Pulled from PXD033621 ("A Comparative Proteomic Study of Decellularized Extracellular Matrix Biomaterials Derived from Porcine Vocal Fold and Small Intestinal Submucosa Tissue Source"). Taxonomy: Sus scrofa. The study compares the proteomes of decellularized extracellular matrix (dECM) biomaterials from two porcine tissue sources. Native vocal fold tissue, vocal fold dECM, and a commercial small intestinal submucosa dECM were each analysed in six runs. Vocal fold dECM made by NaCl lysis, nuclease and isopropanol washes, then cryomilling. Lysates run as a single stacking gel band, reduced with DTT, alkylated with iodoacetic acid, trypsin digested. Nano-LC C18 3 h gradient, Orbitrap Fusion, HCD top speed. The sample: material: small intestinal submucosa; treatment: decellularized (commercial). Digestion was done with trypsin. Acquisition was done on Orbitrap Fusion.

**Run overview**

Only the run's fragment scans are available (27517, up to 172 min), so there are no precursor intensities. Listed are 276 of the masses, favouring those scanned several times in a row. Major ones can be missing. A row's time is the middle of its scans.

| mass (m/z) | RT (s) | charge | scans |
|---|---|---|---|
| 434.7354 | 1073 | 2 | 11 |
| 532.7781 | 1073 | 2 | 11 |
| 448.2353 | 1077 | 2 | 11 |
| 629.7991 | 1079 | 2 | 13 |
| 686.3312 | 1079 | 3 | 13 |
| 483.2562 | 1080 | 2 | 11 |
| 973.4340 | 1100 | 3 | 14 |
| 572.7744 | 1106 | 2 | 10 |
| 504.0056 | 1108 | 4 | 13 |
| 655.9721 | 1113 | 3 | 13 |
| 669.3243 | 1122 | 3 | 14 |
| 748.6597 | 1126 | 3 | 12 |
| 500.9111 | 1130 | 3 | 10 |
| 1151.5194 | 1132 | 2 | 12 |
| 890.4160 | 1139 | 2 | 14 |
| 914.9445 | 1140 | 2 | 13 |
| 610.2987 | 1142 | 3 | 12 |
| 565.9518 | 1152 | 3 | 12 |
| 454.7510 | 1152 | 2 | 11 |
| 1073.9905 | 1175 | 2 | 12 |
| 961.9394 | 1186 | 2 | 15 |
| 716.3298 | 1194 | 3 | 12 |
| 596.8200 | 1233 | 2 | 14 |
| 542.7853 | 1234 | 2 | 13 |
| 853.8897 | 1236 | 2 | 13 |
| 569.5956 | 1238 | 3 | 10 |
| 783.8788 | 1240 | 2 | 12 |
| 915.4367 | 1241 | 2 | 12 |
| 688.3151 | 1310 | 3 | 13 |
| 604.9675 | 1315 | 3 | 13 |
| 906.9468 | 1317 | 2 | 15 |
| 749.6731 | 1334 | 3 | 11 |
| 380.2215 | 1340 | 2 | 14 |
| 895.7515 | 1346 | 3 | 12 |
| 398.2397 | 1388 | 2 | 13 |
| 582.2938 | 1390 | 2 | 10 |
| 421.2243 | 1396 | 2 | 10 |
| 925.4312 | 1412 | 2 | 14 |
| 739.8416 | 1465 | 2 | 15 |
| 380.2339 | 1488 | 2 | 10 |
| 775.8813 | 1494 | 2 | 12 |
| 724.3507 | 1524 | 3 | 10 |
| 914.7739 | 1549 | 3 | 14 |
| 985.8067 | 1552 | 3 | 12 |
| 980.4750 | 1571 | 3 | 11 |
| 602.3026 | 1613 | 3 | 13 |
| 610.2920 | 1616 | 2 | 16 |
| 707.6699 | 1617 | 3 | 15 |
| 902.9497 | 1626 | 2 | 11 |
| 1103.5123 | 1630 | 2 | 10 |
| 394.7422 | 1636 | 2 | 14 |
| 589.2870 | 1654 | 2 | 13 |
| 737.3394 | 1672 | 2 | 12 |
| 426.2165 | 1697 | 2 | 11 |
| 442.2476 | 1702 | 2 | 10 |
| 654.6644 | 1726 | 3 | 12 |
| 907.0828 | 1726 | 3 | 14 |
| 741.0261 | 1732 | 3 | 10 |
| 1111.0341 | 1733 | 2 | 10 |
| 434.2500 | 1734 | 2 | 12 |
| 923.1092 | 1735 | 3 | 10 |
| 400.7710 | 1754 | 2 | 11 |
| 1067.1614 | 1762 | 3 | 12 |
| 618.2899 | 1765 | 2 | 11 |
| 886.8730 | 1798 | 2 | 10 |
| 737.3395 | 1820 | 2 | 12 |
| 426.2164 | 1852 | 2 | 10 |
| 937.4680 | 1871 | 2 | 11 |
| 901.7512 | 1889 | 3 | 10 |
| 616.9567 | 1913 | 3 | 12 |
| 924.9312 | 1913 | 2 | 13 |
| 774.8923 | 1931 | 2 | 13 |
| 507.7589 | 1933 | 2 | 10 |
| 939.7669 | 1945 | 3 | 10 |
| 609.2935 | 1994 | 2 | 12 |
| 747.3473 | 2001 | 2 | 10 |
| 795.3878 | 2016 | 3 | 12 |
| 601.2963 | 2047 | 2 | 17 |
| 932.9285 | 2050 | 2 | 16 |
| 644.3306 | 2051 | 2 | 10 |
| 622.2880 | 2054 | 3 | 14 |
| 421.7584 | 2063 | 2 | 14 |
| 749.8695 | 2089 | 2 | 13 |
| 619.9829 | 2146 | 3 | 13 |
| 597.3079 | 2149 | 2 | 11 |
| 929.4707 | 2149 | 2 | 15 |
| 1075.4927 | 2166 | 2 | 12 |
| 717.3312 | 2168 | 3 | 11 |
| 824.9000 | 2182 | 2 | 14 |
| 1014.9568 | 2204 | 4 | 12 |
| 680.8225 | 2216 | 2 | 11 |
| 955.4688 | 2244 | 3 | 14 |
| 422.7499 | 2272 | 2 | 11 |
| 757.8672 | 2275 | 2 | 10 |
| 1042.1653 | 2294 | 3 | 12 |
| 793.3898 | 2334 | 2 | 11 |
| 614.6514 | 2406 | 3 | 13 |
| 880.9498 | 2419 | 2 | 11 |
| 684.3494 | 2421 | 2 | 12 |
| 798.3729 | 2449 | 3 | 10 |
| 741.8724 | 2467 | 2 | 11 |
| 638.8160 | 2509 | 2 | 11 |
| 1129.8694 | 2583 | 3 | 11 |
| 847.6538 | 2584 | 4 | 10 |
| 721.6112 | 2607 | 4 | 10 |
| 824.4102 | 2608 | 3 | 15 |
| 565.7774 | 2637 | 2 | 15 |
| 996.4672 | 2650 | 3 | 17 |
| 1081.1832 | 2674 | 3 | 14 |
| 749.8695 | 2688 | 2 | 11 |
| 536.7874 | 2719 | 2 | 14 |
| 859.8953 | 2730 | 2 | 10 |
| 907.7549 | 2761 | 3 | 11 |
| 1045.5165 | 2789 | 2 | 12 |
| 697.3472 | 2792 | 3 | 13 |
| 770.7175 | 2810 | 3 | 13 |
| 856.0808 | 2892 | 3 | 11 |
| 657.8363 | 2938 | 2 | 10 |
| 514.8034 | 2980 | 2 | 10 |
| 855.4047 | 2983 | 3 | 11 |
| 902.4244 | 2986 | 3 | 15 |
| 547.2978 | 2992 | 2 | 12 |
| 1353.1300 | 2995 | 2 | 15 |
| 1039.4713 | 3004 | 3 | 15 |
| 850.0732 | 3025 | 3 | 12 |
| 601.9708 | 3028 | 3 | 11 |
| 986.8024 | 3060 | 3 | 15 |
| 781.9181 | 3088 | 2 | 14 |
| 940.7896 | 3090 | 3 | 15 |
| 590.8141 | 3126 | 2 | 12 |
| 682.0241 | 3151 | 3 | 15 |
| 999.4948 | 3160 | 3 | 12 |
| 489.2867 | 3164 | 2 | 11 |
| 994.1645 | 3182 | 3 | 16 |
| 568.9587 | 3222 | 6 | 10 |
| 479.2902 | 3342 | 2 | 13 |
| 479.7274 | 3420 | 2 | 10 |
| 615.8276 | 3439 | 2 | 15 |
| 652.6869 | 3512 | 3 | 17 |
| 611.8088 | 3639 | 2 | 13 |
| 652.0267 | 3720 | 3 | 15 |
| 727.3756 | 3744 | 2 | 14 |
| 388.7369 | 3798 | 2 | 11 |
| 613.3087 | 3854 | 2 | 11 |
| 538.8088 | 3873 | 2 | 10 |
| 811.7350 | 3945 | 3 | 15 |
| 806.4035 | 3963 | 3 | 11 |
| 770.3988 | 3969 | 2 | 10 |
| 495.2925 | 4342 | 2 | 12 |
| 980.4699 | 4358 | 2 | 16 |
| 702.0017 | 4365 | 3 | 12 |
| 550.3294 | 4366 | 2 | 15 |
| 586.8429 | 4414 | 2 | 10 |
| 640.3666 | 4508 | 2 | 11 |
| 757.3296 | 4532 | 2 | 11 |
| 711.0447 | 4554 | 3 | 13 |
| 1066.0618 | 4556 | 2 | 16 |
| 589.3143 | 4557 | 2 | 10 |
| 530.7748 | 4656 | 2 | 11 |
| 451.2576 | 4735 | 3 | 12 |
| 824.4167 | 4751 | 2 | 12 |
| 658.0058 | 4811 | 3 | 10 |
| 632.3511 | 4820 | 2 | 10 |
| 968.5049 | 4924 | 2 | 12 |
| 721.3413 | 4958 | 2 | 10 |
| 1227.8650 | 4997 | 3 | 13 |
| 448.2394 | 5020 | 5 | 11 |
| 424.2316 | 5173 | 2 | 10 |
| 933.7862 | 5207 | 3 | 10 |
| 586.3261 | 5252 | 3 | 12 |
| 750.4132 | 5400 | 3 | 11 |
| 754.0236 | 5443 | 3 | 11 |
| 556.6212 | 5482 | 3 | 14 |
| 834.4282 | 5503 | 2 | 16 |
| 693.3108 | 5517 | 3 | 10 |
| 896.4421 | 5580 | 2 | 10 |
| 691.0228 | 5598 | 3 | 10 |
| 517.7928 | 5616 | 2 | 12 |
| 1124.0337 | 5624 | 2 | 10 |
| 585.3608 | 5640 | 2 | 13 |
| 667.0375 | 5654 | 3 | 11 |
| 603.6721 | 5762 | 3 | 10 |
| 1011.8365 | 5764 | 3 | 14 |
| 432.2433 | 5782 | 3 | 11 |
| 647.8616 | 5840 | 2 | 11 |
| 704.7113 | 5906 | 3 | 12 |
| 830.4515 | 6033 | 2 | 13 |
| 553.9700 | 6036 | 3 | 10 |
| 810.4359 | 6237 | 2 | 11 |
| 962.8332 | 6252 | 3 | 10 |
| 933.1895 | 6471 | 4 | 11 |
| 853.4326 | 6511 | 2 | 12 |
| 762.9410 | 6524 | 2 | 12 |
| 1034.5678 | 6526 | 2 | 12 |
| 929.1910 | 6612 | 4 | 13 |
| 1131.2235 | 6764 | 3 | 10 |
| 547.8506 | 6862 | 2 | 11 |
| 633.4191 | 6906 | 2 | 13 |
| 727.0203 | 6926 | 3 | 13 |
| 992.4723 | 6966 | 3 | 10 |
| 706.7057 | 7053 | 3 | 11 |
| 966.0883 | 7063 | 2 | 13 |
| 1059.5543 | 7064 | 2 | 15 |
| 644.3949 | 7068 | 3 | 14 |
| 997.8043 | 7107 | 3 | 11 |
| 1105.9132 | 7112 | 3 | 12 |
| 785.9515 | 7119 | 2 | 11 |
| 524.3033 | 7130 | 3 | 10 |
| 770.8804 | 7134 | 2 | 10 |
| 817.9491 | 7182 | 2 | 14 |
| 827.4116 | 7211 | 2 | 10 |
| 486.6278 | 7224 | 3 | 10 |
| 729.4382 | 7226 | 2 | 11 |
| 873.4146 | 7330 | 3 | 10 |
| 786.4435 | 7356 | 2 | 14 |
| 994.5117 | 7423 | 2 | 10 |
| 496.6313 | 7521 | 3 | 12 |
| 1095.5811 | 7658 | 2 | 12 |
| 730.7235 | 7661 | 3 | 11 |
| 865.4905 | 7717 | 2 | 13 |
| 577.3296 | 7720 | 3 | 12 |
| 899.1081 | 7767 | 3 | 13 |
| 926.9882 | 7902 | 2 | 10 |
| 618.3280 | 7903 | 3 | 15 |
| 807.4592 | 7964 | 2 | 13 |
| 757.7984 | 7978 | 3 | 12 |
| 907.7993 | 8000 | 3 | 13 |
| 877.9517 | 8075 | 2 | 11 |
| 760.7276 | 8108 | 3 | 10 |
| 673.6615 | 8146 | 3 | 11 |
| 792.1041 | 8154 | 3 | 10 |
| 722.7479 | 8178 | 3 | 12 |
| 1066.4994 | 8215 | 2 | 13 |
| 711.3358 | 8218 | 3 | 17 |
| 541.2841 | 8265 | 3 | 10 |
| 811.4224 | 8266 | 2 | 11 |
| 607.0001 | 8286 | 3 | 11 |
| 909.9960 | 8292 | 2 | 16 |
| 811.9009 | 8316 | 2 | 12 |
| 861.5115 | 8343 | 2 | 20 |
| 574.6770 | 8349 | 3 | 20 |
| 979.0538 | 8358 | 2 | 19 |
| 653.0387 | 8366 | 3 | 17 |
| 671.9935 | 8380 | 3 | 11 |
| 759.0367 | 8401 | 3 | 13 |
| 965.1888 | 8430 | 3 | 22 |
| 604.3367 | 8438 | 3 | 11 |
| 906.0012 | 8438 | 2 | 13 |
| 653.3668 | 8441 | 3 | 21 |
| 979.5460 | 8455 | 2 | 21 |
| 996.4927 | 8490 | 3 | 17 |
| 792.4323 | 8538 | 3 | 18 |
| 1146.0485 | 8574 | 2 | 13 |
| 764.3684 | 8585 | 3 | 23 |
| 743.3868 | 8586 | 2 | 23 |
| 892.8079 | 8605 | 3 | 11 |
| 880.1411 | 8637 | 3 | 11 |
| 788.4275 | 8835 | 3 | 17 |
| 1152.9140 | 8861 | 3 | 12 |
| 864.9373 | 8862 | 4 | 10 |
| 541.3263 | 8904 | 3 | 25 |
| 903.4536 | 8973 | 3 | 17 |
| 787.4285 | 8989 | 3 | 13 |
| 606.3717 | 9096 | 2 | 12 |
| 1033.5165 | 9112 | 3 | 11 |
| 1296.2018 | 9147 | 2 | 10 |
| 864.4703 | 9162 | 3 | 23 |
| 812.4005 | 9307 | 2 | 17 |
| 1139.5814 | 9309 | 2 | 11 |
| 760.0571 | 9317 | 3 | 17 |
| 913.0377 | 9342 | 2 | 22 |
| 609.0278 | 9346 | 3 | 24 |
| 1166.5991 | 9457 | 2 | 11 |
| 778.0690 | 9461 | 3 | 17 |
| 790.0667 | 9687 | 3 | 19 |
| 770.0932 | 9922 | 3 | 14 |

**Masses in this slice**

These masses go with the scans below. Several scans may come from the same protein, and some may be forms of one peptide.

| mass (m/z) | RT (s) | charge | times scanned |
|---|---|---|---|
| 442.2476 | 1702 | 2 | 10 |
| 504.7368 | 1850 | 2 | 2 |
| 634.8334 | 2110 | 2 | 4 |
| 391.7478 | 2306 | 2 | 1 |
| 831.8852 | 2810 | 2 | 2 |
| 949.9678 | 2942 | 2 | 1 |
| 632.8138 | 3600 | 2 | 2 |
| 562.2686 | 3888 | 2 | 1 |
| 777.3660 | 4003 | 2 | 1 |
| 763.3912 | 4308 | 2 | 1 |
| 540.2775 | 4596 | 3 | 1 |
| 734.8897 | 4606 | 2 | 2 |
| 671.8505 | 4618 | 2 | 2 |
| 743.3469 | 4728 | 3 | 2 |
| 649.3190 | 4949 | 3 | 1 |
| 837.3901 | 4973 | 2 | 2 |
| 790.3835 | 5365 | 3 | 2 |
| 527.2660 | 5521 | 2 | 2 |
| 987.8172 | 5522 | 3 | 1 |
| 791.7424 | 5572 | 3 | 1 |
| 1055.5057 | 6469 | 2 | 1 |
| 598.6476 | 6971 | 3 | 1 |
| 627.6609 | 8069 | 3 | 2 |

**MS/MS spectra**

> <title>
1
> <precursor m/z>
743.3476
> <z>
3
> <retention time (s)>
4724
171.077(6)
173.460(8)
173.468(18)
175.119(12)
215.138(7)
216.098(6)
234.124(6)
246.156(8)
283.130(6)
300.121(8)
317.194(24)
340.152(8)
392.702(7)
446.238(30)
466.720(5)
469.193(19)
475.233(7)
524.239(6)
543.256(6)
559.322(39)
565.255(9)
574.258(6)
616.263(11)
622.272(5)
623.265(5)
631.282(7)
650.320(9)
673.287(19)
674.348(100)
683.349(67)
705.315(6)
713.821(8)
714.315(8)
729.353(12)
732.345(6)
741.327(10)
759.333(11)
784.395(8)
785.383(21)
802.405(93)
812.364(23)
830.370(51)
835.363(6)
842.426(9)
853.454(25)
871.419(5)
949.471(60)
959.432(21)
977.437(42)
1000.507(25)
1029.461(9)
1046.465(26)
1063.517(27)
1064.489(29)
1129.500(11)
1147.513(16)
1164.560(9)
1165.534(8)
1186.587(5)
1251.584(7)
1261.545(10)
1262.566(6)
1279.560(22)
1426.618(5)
Fragment ions:
* 175.119 = y1
* 246.156 = y2
* 317.194 = y3
* 446.238 = y4
* 559.322 = y5
* 674.348 = y6
* 802.405 = y7
* 949.471 = y8
* 475.233 = y8 2+
* 1063.517 = y9
* 1164.560 = y10
* 1251.584 = y11
* 543.256 = b4
* 759.333 = b6
* 830.370 = b7
* 977.437 = b8
* 1165.534 = b10
* 1279.560 = b11
* 1426.618 = b12
* 713.821 = b12 2+
* 835.363 = b14 2+
* 784.395 = y7-H2O
* 785.383 = y7-NH3
* 392.702 = y7-H2O 2+
* 741.327 = b6-H2O
* 812.364 = b7-H2O
* 959.432 = b8-H2O
* 1046.465 = b9-H2O
* 1147.513 = b10-H2O
* 574.258 = b10-H2O 2+
* 1261.545 = b11-H2O
* 631.282 = b11-H2O 2+
* 705.315 = b12-NH3 2+
* 215.138 = a2
* 216.098 = TN internal
Peptide call: ELYHSEAFSTNFQDLEAAR
How sure: 99%
Runners-up: nothing close

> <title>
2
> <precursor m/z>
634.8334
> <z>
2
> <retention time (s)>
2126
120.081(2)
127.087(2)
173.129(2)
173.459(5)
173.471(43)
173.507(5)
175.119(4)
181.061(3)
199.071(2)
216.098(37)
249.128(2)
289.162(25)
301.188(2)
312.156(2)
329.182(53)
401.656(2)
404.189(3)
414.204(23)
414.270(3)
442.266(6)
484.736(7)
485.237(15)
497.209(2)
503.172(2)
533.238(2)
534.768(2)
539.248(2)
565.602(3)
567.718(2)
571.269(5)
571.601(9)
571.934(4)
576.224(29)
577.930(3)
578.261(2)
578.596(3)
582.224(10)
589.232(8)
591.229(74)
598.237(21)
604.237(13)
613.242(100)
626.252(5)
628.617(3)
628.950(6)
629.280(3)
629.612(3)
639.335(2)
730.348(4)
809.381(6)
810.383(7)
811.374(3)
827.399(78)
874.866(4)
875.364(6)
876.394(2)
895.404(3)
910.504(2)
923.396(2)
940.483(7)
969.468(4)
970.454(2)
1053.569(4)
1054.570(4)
Fragment ions: nothing assigned
Peptide call: no reliable match

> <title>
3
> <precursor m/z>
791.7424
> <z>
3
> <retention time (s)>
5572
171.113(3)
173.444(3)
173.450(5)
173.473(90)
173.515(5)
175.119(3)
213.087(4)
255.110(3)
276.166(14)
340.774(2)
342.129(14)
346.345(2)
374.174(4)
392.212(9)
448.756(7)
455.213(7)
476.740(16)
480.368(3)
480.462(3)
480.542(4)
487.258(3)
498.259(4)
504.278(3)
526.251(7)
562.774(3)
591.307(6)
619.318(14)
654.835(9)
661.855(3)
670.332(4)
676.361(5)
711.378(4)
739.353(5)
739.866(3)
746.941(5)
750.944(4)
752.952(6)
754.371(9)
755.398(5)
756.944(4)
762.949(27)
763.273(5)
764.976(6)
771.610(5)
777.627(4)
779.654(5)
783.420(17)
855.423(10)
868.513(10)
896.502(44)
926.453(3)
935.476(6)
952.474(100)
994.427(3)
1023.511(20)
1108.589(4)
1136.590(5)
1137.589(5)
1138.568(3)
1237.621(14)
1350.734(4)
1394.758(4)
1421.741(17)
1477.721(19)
Fragment ions:
* 175.119 = y1
* 276.166 = y2
* 504.278 = y4
* 591.307 = y5
* 754.371 = y6
* 855.423 = y7
* 952.474 = y8
* 476.740 = y8 2+
* 1023.511 = y9
* 1136.590 = y10
* 1477.721 = y13
* 739.353 = y13 2+
* 670.332 = b6
* 783.420 = b7
* 392.212 = b7 2+
* 896.502 = b8
* 448.756 = b8 2+
* 1108.589 = b10
* 1237.621 = b11
* 619.318 = b11 2+
* 1421.741 = b13
* 711.378 = b13 2+
* 935.476 = b17 2+
* 487.258 = y4-NH3
* 868.513 = a8
* 213.087 = PD internal
* 342.129 = PDE internal
* 455.213 = IPDE internal
* 526.251 = PDELA internal
* 1137.589 = y10 isotope
Peptide call: GRP[Oxidation]VPM[Oxidation]LIPDELAPTYSLDTR
How sure: 30%
Runners-up: GRPVP[Oxidation]M[Oxidation]LIPDELAPTYSLDTR (prob. 30%); GRP[Oxidation]VP[Oxidation]MLIPDELAPTYSLDTR (prob. 15%)
Localization is not certain.

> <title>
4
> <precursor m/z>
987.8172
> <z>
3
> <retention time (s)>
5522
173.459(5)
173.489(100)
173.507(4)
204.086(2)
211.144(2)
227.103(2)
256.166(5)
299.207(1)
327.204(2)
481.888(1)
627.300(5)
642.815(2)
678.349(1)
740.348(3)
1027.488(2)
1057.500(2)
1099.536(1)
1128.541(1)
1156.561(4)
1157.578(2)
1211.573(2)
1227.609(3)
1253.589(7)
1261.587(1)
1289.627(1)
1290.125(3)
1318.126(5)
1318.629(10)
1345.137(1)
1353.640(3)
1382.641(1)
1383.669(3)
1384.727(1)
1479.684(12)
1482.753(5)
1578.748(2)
Fragment ions:
* 740.348 = y6
* 1027.488 = y9
* 1253.589 = y11
* 627.300 = y11 2+
* 1382.641 = y12
* 1479.684 = y13
* 1578.748 = y14
* 1289.627 = y23 2+
* 1318.126 = y24 2+
* 1353.640 = y25 2+
* 256.166 = b3
* 327.204 = b4
* 642.815 = b13 2+
* 1383.669 = b14
* 1482.753 = b15
* 1345.137 = y25-NH3 2+
* 299.207 = a4
* 1290.125 = y23 2+ isotope
* 1318.629 = y24 2+ isotope
Peptide call: AALAGGTTM[Dioxidation]IIDHVVPEPESSLTEAYEK
How sure: 35%
Runners-up: nothing close

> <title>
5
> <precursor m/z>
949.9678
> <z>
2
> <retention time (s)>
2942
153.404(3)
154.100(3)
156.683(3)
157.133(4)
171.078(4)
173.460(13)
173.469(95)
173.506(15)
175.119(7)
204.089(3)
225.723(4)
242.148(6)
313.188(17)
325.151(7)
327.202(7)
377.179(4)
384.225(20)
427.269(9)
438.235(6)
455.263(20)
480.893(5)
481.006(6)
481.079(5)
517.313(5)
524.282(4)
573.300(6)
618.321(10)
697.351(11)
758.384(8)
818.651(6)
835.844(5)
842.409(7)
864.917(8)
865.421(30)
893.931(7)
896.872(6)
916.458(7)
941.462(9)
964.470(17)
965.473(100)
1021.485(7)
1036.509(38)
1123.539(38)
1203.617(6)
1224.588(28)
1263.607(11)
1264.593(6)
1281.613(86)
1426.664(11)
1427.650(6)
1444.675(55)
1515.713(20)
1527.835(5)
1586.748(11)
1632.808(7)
Fragment ions:
* 175.119 = y1
* 517.313 = y5
* 965.473 = y9
* 1036.509 = y10
* 1123.539 = y11
* 1224.588 = y12
* 1281.613 = y13
* 1444.675 = y14
* 1515.713 = y15
* 1586.748 = y16
* 313.188 = b3
* 384.225 = b4
* 455.263 = b5
* 618.321 = b6
* 1263.607 = y13-H2O
* 1264.593 = y13-NH3
* 1426.664 = y14-H2O
* 1427.650 = y14-NH3
* 438.235 = b5-NH3
* 758.384 = b8-H2O
* 916.458 = b10-H2O
* 157.133 = a2
* 427.269 = a5
* 941.462 = precursor-NH3 2+
Peptide call: ALQAAYGTSAP[Oxidation]SM[Oxidation]TSAALR
How sure: 70%
Runners-up: nothing close

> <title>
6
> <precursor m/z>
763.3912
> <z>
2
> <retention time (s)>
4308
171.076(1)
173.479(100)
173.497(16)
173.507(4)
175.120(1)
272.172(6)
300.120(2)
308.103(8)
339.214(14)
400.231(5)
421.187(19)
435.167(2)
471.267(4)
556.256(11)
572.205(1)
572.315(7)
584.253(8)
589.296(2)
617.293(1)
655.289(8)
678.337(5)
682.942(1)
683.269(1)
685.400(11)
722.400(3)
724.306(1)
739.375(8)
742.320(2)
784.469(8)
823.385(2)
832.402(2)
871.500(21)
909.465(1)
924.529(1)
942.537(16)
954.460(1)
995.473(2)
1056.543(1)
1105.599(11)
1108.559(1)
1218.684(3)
Fragment ions:
* 175.120 = y1
* 655.289 = y5
* 742.320 = y6
* 572.315 = b5
* 685.400 = b6
* 784.469 = b7
* 871.500 = b8
* 724.306 = y6-H2O
* 823.385 = y7-H2O
Peptide call: VEMVLLVSMAYDR
How sure: 85%
Runners-up: nothing close

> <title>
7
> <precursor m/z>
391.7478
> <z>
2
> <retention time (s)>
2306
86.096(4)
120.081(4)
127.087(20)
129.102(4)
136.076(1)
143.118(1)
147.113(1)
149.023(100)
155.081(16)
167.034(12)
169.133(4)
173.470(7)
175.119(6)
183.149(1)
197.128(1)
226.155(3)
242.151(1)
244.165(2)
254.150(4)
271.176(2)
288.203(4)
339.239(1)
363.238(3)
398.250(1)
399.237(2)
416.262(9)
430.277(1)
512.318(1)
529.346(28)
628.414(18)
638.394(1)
Fragment ions:
* 175.119 = y1
* 288.203 = y2
* 416.262 = y3
* 529.346 = y4
* 628.414 = y5
* 363.238 = y6 2+
* 155.081 = b2
* 254.150 = b3
* 271.176 = y2-NH3
* 398.250 = y3-H2O
* 399.237 = y3-NH3
* 512.318 = y4-NH3
* 127.087 = a2
* 226.155 = a3
* 169.133 = PV-CO internal
* 197.128 = PV internal
* 242.151 = LQ internal
* 86.096 = immonium L/I
Peptide call: GPVLQLR
How sure: 99%
Runners-up: nothing close

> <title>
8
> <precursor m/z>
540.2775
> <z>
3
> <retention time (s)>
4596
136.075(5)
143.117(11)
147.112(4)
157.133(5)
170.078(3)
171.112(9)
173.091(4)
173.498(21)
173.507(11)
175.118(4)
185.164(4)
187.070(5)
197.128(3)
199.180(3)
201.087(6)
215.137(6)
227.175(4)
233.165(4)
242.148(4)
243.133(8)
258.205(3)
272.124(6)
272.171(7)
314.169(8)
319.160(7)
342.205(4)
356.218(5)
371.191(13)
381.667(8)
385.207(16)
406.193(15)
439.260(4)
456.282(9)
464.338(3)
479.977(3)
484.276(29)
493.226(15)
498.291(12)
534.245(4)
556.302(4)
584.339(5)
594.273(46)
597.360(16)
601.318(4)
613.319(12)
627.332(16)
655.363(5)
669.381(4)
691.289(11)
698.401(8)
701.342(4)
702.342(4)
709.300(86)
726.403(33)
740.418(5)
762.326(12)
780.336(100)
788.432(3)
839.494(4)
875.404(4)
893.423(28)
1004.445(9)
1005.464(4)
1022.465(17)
Fragment ions:
* 147.112 = y1
* 319.160 = y3
* 406.193 = y4
* 493.226 = y5
* 594.273 = y6
* 709.300 = y7
* 780.336 = y8
* 893.423 = y9
* 1022.465 = y10
* 171.112 = b2
* 242.148 = b3
* 371.191 = b4
* 484.276 = b5
* 597.360 = b6
* 726.403 = b7
* 839.494 = b8
* 691.289 = y7-H2O
* 762.326 = y8-H2O
* 381.667 = y8-H2O 2+
* 875.404 = y9-H2O
* 1004.445 = y10-H2O
* 143.117 = a2
* 456.282 = a5
* 173.091 = AE-CO internal
* 187.070 = AD internal
* 199.180 = IL-CO internal
* 201.087 = AE internal
* 215.137 = EI-CO internal
* 227.175 = IL internal
* 243.133 = EI internal
* 272.124 = AAE internal
* 314.169 = AEI internal
* 356.218 = EIL internal
* 385.207 = AAEI internal
Peptide call: VAAEILEIADTSSGDK
How sure: 99%
Runners-up: nothing close

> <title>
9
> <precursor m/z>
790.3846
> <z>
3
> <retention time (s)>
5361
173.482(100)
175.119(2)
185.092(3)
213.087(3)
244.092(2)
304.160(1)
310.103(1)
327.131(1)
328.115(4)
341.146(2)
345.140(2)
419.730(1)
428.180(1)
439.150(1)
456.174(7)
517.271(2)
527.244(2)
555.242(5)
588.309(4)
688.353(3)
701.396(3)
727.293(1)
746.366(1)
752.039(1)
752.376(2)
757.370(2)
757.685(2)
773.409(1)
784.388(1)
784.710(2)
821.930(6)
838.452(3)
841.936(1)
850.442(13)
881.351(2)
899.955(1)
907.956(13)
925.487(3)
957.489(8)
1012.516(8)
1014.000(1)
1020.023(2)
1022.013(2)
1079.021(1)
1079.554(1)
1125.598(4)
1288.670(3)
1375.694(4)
Fragment ions:
* 175.119 = y1
* 304.160 = y2
* 517.271 = y4
* 588.309 = y5
* 701.396 = y6
* 838.452 = y7
* 419.730 = y7 2+
* 925.487 = y8
* 1012.516 = y9
* 1125.598 = y10
* 1288.670 = y11
* 1375.694 = y12
* 688.353 = y12 2+
* 773.409 = y14 2+
* 821.930 = y15 2+
* 850.442 = y16 2+
* 907.956 = y17 2+
* 957.489 = y18 2+
* 1079.021 = y20 2+
* 752.039 = y21 3+
* 213.087 = b2
* 328.115 = b3
* 456.174 = b4
* 555.242 = b5
* 727.293 = b7
* 841.936 = y16-NH3 2+
* 310.103 = b3-H2O
* 439.150 = b4-NH3
* 185.092 = a2
* 428.180 = a4
* 527.244 = a5
* 784.388 = precursor-H2O 3+
* 784.710 = precursor-NH3 3+
* 244.092 = DQ internal
* 327.131 = DGPG internal
* 341.146 = PDQ internal
* 752.376 = y21 3+ isotope
Peptide call: DPDQVDGPGLSYLSSHIANVER
How sure: 99%
Runners-up: nothing close

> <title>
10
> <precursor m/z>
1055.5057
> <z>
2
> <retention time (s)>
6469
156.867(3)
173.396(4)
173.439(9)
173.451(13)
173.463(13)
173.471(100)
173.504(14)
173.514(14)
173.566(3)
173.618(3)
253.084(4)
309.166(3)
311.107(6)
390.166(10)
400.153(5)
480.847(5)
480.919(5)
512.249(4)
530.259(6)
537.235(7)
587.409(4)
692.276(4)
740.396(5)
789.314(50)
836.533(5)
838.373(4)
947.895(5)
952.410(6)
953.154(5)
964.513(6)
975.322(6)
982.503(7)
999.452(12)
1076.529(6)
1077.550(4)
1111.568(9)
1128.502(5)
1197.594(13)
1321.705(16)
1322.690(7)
Fragment ions:
* 253.084 = y2
* 400.153 = y3
* 789.314 = y6
* 999.452 = y8
* 1128.502 = y9
* 530.259 = b5
* 1111.568 = b10
* 1321.705 = b12
* 512.249 = b5-H2O
* 964.513 = b9-H2O
* 390.166 = PYE internal
* 537.235 = PYEF internal
Peptide call: TNGKEPELLEPIPYEFM[Dioxidation]A
How sure: 40%
Runners-up: nothing close

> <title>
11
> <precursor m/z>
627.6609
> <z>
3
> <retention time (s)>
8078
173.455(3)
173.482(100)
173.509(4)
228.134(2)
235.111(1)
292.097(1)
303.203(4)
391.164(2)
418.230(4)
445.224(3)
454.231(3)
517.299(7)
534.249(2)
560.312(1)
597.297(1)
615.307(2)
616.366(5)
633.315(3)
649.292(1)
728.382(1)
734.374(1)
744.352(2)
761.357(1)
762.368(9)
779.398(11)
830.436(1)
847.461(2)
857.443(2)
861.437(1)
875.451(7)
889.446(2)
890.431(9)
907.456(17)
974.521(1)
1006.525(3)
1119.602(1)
Fragment ions:
* 303.203 = y3
* 418.230 = y4
* 517.299 = y5
* 616.366 = y6
* 779.398 = y7
* 907.456 = y8
* 454.231 = y8 2+
* 1006.525 = y9
* 1119.602 = y10
* 560.312 = y10 2+
* 762.368 = b7
* 875.451 = b8
* 974.521 = b9
* 889.446 = y8-H2O
* 890.431 = y8-NH3
* 445.224 = y8-H2O 2+
* 744.352 = b7-H2O
* 857.443 = b8-H2O
* 734.374 = a7
* 847.461 = a8
* 228.134 = VQ internal
* 292.097 = QM[Dioxidation] internal
* 391.164 = VQM[Dioxidation] internal
Peptide call: LGFSEVELVQM[Dioxidation]VVDGVK
How sure: 90%
Runners-up: nothing close

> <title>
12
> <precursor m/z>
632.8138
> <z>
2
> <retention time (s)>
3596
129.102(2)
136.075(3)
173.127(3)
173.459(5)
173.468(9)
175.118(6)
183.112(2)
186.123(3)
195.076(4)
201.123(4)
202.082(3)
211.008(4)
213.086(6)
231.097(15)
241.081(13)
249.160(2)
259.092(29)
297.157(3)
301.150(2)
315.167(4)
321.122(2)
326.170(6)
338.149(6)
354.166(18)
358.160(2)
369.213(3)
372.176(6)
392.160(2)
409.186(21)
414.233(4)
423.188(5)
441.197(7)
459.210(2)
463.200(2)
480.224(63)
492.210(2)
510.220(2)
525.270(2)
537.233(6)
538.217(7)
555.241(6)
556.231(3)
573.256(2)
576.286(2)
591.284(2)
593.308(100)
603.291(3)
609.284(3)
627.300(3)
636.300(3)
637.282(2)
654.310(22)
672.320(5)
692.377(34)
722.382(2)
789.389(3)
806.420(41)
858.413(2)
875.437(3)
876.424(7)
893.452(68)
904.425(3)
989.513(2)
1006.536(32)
Fragment ions:
* 175.118 = y1
* 338.149 = y2
* 409.186 = y3
* 480.224 = y4
* 593.308 = y5
* 297.157 = y5 2+
* 692.377 = y6
* 806.420 = y7
* 893.452 = y8
* 1006.536 = y9
* 259.092 = b2
* 372.176 = b3
* 459.210 = b4
* 573.256 = b5
* 672.320 = b6
* 321.122 = y2-NH3
* 392.160 = y3-NH3
* 463.200 = y4-NH3
* 576.286 = y5-NH3
* 789.389 = y7-NH3
* 875.437 = y8-H2O
* 876.424 = y8-NH3
* 989.513 = y9-NH3
* 241.081 = b2-H2O
* 354.166 = b3-H2O
* 441.197 = b4-H2O
* 555.241 = b5-H2O
* 556.231 = b5-NH3
* 654.310 = b6-H2O
* 231.097 = a2
* 173.127 = LS-CO internal
* 183.112 = LS-H2O internal
* 201.123 = LS internal
* 202.082 = SN internal
* 301.150 = SNV internal
* 315.167 = LSN internal
* 414.233 = LSNV internal
Peptide call: EELSNVLAAM[Dioxidation]R
How sure: 90%
Runners-up: nothing close

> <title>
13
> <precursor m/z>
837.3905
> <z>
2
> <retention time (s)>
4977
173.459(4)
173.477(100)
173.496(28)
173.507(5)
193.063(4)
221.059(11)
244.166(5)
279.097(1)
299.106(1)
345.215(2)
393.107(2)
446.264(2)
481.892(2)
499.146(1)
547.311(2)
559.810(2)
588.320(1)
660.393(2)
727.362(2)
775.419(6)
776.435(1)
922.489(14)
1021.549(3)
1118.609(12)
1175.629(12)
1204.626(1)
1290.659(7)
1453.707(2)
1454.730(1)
Fragment ions:
* 244.166 = y2
* 345.215 = y3
* 446.264 = y4
* 547.311 = y5
* 660.393 = y6
* 775.419 = y7
* 922.489 = y8
* 1021.549 = y9
* 1118.609 = y10
* 559.810 = y10 2+
* 1175.629 = y11
* 588.320 = y11 2+
* 1290.659 = y12
* 1453.707 = y13
* 727.362 = y13 2+
* 221.059 = b2
* 499.146 = b4
* 193.063 = a2
Peptide call: GM[Dioxidation]YDGPVFDLTTTPK
How sure: 85%
Runners-up: nothing close

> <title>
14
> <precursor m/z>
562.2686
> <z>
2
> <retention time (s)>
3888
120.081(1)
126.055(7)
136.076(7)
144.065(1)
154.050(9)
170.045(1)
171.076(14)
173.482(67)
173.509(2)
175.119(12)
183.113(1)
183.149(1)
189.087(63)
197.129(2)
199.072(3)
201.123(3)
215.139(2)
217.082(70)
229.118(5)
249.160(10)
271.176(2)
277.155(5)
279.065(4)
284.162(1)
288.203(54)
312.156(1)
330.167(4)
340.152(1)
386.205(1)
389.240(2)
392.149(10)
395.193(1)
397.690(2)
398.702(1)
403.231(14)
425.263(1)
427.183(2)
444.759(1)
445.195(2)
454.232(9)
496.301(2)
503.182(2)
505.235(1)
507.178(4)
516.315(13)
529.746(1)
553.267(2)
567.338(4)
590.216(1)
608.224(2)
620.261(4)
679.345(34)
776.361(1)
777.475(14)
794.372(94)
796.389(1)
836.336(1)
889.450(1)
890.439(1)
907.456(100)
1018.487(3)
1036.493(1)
Fragment ions:
* 175.119 = y1
* 288.203 = y2
* 403.231 = y3
* 516.315 = y4
* 679.345 = y5
* 794.372 = y6
* 397.690 = y6 2+
* 907.456 = y7
* 454.232 = y7 2+
* 1036.493 = y8
* 217.082 = b2
* 330.167 = b3
* 445.195 = b4
* 608.224 = b5
* 836.336 = b7
* 271.176 = y2-NH3
* 386.205 = y3-NH3
* 776.361 = y6-H2O
* 889.450 = y7-H2O
* 1018.487 = y8-H2O
* 199.072 = b2-H2O
* 312.156 = b3-H2O
* 427.183 = b4-H2O
* 590.216 = b5-H2O
* 189.087 = a2
* 553.267 = precursor-H2O 2+
* 201.123 = LD-CO internal
* 229.118 = LD internal
* 279.065 = DM[Dioxidation] internal
* 392.149 = LDM[Dioxidation] internal
* 505.235 = LDM[Dioxidation]L internal
* 507.178 = DM[Dioxidation]LD internal
Peptide call: SELDM[Dioxidation]LDIR
How sure: 90%
Runners-up: nothing close

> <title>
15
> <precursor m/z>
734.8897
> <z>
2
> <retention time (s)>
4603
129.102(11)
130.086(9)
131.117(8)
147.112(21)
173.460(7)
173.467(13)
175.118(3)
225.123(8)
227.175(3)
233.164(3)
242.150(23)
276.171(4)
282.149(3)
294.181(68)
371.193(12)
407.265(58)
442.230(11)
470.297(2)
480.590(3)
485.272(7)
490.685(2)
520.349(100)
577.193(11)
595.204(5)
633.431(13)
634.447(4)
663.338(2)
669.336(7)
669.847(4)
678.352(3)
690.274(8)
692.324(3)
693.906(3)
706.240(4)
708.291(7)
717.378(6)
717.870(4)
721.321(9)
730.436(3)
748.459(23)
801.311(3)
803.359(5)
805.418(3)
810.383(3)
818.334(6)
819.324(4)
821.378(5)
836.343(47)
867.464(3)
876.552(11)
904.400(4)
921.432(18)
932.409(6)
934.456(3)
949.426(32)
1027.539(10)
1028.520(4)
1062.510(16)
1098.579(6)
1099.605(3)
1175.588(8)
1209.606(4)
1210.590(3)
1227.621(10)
Fragment ions:
* 147.112 = y1
* 294.181 = y2
* 407.265 = y3
* 520.349 = y4
* 633.431 = y5
* 748.459 = y6
* 876.552 = y7
* 1027.539 = y8
* 1098.579 = y9
* 1227.621 = y10
* 678.352 = y11 2+
* 242.150 = b2
* 371.193 = b3
* 442.230 = b4
* 721.321 = b6
* 836.343 = b7
* 949.426 = b8
* 1062.510 = b9
* 1175.588 = b10
* 129.102 = y1-H2O
* 130.086 = y1-NH3
* 276.171 = y2-H2O
* 1209.606 = y10-H2O
* 1210.590 = y10-NH3
* 669.336 = y11-H2O 2+
* 225.123 = b2-NH3
* 818.334 = b7-H2O
* 819.324 = b7-NH3
* 932.409 = b8-NH3
* 921.432 = a8
* 227.175 = IL internal
* 470.297 = KDIL internal
Peptide call: LQEAC[Trioxidation]KDILLFK
How sure: 90%
Runners-up: nothing close

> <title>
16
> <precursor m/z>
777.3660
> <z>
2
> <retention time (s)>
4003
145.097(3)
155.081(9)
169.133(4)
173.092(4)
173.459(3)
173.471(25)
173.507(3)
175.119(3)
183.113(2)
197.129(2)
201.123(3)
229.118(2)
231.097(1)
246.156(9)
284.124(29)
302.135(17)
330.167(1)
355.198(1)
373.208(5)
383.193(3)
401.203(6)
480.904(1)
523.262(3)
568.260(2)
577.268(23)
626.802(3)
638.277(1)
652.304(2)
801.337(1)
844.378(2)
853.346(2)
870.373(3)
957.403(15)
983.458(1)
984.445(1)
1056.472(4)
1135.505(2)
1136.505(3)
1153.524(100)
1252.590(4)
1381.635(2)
Fragment ions:
* 175.119 = y1
* 523.262 = y4
* 652.304 = y5
* 870.373 = y6
* 957.403 = y7
* 1056.472 = y8
* 1153.524 = y9
* 577.268 = y9 2+
* 1252.590 = y10
* 626.802 = y10 2+
* 1381.635 = y11
* 173.092 = b2
* 302.135 = b3
* 401.203 = b4
* 853.346 = y6-NH3
* 1135.505 = y9-H2O
* 1136.505 = y9-NH3
* 568.260 = y9-H2O 2+
* 155.081 = b2-H2O
* 284.124 = b3-H2O
* 383.193 = b4-H2O
* 145.097 = a2
* 373.208 = a4
* 169.133 = VP-CO internal
* 197.129 = VP internal
* 201.123 = EV-CO internal
* 229.118 = EV internal
* 231.097 = TE internal
* 330.167 = TEV internal
Peptide call: ATEVPVSW[Dioxidation]ESFNR
How sure: 90%
Runners-up: nothing close

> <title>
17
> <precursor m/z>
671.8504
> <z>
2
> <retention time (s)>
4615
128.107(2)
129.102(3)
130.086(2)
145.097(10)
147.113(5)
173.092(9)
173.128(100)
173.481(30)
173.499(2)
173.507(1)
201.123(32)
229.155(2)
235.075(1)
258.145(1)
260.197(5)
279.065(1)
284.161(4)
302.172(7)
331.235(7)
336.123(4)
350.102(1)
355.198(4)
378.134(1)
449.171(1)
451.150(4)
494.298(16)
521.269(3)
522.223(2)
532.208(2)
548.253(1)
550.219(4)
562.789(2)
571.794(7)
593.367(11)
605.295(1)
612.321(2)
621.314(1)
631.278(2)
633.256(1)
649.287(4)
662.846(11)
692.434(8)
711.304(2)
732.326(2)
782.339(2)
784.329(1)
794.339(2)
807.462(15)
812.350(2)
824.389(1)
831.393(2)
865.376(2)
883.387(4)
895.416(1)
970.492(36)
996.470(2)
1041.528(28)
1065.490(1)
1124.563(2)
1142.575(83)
Fragment ions:
* 147.113 = y1
* 260.197 = y2
* 331.235 = y3
* 494.298 = y4
* 593.367 = y5
* 692.434 = y6
* 807.462 = y7
* 970.492 = y8
* 1041.528 = y9
* 521.269 = y9 2+
* 1142.575 = y10
* 571.794 = y10 2+
* 201.123 = b2
* 302.172 = b3
* 129.102 = y1-H2O
* 130.086 = y1-NH3
* 1124.563 = y10-H2O
* 562.789 = y10-H2O 2+
* 612.321 = y11-H2O 2+
* 284.161 = b3-H2O
* 355.198 = b4-H2O
* 633.256 = b6-H2O
* 732.326 = b7-H2O
* 831.393 = b8-H2O
* 1065.490 = b10-H2O
* 173.128 = a2
* 662.846 = precursor-H2O 2+
* 145.097 = TA-CO internal
* 173.092 = TA internal
* 235.075 = AM[Dioxidation] internal
* 279.065 = M[Dioxidation]D internal
* 336.123 = TAM[Dioxidation] internal
* 350.102 = AM[Dioxidation]D internal
* 378.134 = M[Dioxidation]DV internal
* 449.171 = AM[Dioxidation]DV internal
* 451.150 = TAM[Dioxidation]D internal
Peptide call: TVTAM[Dioxidation]DVVYALK
How sure: 90%
Runners-up: nothing close

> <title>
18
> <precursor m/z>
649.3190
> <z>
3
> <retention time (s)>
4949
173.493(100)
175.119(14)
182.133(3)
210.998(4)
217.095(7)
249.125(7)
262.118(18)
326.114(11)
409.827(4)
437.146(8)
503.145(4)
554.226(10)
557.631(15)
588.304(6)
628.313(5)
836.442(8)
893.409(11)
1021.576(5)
Fragment ions:
* 175.119 = y1
* 326.114 = y2
* 554.226 = y4
* 893.409 = y7
* 262.118 = b2
* 437.146 = y3-H2O
Peptide call: FNVNNTILHPEIVEC[Trioxidation]R
How sure: 40%
Runners-up: nothing close

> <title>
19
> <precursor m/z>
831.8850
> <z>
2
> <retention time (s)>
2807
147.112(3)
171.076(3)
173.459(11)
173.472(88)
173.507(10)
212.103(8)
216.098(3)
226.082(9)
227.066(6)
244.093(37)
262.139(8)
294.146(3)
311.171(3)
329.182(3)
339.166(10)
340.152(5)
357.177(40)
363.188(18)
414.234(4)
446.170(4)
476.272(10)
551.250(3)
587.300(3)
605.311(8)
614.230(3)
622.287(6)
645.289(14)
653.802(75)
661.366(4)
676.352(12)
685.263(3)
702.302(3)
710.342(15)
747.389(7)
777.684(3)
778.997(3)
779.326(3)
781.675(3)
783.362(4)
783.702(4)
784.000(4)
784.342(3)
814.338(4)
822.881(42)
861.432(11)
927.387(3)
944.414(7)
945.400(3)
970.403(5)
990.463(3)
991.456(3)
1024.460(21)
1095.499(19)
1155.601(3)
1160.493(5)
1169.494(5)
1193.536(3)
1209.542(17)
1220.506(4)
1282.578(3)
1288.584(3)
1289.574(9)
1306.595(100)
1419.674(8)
Fragment ions:
* 147.112 = y1
* 262.139 = y2
* 363.188 = y3
* 476.272 = y4
* 605.311 = y5
* 676.352 = y6
* 747.389 = y7
* 861.432 = y8
* 1024.460 = y9
* 1095.499 = y10
* 1209.542 = y11
* 1306.595 = y12
* 653.802 = y12 2+
* 1419.674 = y13
* 710.342 = y13 2+
* 244.093 = b2
* 357.177 = b3
* 587.300 = y5-H2O
* 1288.584 = y12-H2O
* 1289.574 = y12-NH3
* 645.289 = y12-NH3 2+
* 226.082 = b2-H2O
* 227.066 = b2-NH3
* 339.166 = b3-H2O
* 340.152 = b3-NH3
* 551.250 = b5-NH3
* 622.287 = b6-NH3
* 970.403 = b9-NH3
* 1169.494 = b11-H2O
* 1282.578 = b12-H2O
* 216.098 = a2
* 329.182 = a3
* 822.881 = precursor-H2O 2+
* 212.103 = PN internal
* 446.170 = PNAM[Dioxidation] internal
Peptide call: QDLPNAM[Dioxidation]NAAEITDK
How sure: 90%
Runners-up: nothing close

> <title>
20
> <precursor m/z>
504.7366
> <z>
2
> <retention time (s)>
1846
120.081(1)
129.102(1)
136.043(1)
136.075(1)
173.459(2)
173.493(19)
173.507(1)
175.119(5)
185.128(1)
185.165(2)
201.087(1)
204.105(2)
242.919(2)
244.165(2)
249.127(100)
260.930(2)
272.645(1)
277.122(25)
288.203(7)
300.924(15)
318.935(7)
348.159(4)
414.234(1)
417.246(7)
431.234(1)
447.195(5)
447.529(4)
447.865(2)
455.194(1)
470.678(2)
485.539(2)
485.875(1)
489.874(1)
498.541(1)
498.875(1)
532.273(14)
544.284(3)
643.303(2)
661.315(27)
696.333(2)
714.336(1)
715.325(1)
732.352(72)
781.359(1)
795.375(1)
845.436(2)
Fragment ions:
* 175.119 = y1
* 288.203 = y2
* 417.246 = y3
* 532.273 = y4
* 661.315 = y5
* 732.352 = y6
* 845.436 = y7
* 277.122 = b2
* 348.159 = b3
* 643.303 = y5-H2O
* 714.336 = y6-H2O
* 715.325 = y6-NH3
* 136.043 = a1
* 249.127 = a2
* 185.128 = LA internal
* 201.087 = AE internal
Peptide call: M[Dioxidation]LAEDELR
How sure: 90%
Runners-up: nothing close

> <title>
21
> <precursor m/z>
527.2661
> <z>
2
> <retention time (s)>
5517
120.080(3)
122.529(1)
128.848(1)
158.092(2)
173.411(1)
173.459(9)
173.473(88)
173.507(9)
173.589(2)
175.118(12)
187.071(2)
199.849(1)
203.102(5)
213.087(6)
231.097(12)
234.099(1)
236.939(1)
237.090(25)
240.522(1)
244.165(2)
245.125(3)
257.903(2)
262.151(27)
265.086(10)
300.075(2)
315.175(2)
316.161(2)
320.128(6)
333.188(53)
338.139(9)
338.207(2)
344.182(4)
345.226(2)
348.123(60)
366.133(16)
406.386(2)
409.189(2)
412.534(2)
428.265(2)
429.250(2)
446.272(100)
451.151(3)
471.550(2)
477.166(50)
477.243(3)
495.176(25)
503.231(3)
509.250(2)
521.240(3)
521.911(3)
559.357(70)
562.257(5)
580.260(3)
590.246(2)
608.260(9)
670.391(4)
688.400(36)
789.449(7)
Fragment ions:
* 175.118 = y1
* 262.151 = y2
* 333.188 = y3
* 446.272 = y4
* 559.357 = y5
* 688.400 = y6
* 789.449 = y7
* 265.086 = b2
* 366.133 = b3
* 495.176 = b4
* 608.260 = b5
* 158.092 = y1-NH3
* 245.125 = y2-NH3
* 315.175 = y3-H2O
* 316.161 = y3-NH3
* 428.265 = y4-H2O
* 429.250 = y4-NH3
* 670.391 = y6-H2O
* 348.123 = b3-H2O
* 477.166 = b4-H2O
* 590.246 = b5-H2O
* 237.090 = a2
* 338.139 = a3
* 203.102 = TE-CO internal
* 213.087 = TE-H2O internal
* 231.097 = TE internal
* 344.182 = LTE internal
Peptide call: C[Trioxidation]LTEILASR
How sure: 80%
Runners-up: nothing close

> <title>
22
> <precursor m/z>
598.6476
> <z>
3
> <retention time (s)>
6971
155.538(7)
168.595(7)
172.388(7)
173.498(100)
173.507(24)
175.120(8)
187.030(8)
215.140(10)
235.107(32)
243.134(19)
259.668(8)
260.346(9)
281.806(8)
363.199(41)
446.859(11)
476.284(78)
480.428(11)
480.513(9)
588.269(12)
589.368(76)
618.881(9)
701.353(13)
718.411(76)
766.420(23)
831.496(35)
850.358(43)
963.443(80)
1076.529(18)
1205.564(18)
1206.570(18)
Fragment ions: nothing assigned
Peptide call: unassigned

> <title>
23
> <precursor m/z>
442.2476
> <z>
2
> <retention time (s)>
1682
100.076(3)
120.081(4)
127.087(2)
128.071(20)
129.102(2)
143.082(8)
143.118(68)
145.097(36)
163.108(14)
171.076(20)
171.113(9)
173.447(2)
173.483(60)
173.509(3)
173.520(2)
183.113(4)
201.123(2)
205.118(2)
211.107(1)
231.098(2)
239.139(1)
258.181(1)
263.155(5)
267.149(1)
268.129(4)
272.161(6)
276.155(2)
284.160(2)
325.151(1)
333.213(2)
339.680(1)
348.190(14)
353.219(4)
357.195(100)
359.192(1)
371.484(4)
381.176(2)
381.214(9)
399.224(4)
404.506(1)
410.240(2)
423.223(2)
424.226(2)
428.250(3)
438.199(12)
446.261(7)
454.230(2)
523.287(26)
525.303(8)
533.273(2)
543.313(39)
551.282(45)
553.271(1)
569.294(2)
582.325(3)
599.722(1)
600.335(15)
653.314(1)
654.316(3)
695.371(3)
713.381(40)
Fragment ions:
* 276.155 = y2
* 446.261 = y4
* 543.313 = y5
* 272.161 = y5 2+
* 600.335 = y6
* 713.381 = y7
* 357.195 = y7 2+
* 171.113 = b2
* 284.160 = b3
* 129.102 = y1-H2O
* 428.250 = y4-H2O
* 525.303 = y5-H2O
* 263.155 = y5-H2O 2+
* 582.325 = y6-H2O
* 695.371 = y7-H2O
* 348.190 = y7-H2O 2+
* 143.118 = a2
* 143.082 = P[Oxidation]G-CO internal
* 171.076 = P[Oxidation]G internal
* 268.129 = P[Oxidation]GP internal
* 381.214 = LP[Oxidation]GP internal
Peptide call: GLP[Oxidation]GPLGEK
How sure: 55%
Runners-up: GLP[Oxidation]GLPGEK (prob. 15%)
The peaks leave doubt about the order of one residue pair.

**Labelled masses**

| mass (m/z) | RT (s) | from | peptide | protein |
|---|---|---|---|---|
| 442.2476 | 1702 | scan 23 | GLP[Oxidation]GPLGEK (uncertain) | - |
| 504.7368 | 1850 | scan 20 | M[Dioxidation]LAEDELR | ARF GTPase 3 (A0A8D1CVJ7) |
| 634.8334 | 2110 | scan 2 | unknown | - |
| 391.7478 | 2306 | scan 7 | GPVLQLR | MCAM |
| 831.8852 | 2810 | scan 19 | QDLPNAM[Dioxidation]NAAEITDK | ARF GTPase 3 (A0A8D1CVJ7) |
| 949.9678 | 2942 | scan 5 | ALQAAYGTSAP[Oxidation]SM[Oxidation]TSAALR (uncertain) | AKR7A2, if the peptide is right |
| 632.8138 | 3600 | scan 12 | EELSNVLAAM[Dioxidation]R | RPL36 |
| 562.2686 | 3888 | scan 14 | SELDM[Dioxidation]LDIR | Annexin (A0A8D0RSK3) |
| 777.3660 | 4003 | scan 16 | ATEVPVSW[Dioxidation]ESFNR | GSN |
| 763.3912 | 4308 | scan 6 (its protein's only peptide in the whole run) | VEMVLLVSMAYDR | Olfactory receptor (A0A8D0RAY1) (rests on one peptide) |
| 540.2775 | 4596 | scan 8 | VAAEILEIADTSSGDK | Annexin (A0A8D0RSK3) |
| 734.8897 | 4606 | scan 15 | LQEAC[Trioxidation]KDILLFK | PRKAR2A |
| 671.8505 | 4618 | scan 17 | TVTAM[Dioxidation]DVVYALK | Histone H4 (P62802) |
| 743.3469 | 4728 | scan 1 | ELYHSEAFSTNFQDLEAAR | Serpin domain-containing protein (F1SCC7) |
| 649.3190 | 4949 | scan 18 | FNVNNTILHPEIVEC[Trioxidation]R (only a guess) | PEPD, if the peptide is right |
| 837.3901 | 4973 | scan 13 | GM[Dioxidation]YDGPVFDLTTTPK | Dihydropyrimidinase-related protein 3 (A0A480J4N5) |
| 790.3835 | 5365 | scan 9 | DPDQVDGPGLSYLSSHIANVER | GSN |
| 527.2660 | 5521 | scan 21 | C[Trioxidation]LTEILASR (uncertain) | Annexin (A0A8D0RSK3), if the peptide is right |
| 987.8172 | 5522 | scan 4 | AALAGGTTM[Dioxidation]IIDHVVPEPESSLTEAYEK (only a guess) | Dihydropyrimidinase-related protein 3 (A0A480J4N5), if the peptide is right |
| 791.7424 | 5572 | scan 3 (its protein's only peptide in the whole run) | GRP[Oxidation]VPM[Oxidation]LIPDELAPTYSLDTR (only a guess) | EML2, if the peptide is right (rests on one peptide) |
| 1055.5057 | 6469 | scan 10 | TNGKEPELLEPIPYEFM[Dioxidation]A (only a guess) | RPL21, if the peptide is right |
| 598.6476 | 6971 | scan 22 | unknown | - |
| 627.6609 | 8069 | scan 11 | LGFSEVELVQM[Dioxidation]VVDGVK | CKB |

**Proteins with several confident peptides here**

- Scans 8 and 14: 2 peptides of Annexin (A0A8D0RSK3). These scans cover residues 285-293 and 528-543 of its 676 residues. Scan 21 may belong here too.
- Scans 9 and 16: 2 peptides of Gelsolin (GSN, P20305). These scans cover residues 190-202 and 388-409 of its 772 residues.
- Scans 19 and 20: 2 peptides of ARF GTPase 3 (A0A8D1CVJ7). These scans cover residues 110-117 and 128-142 of its 243 residues.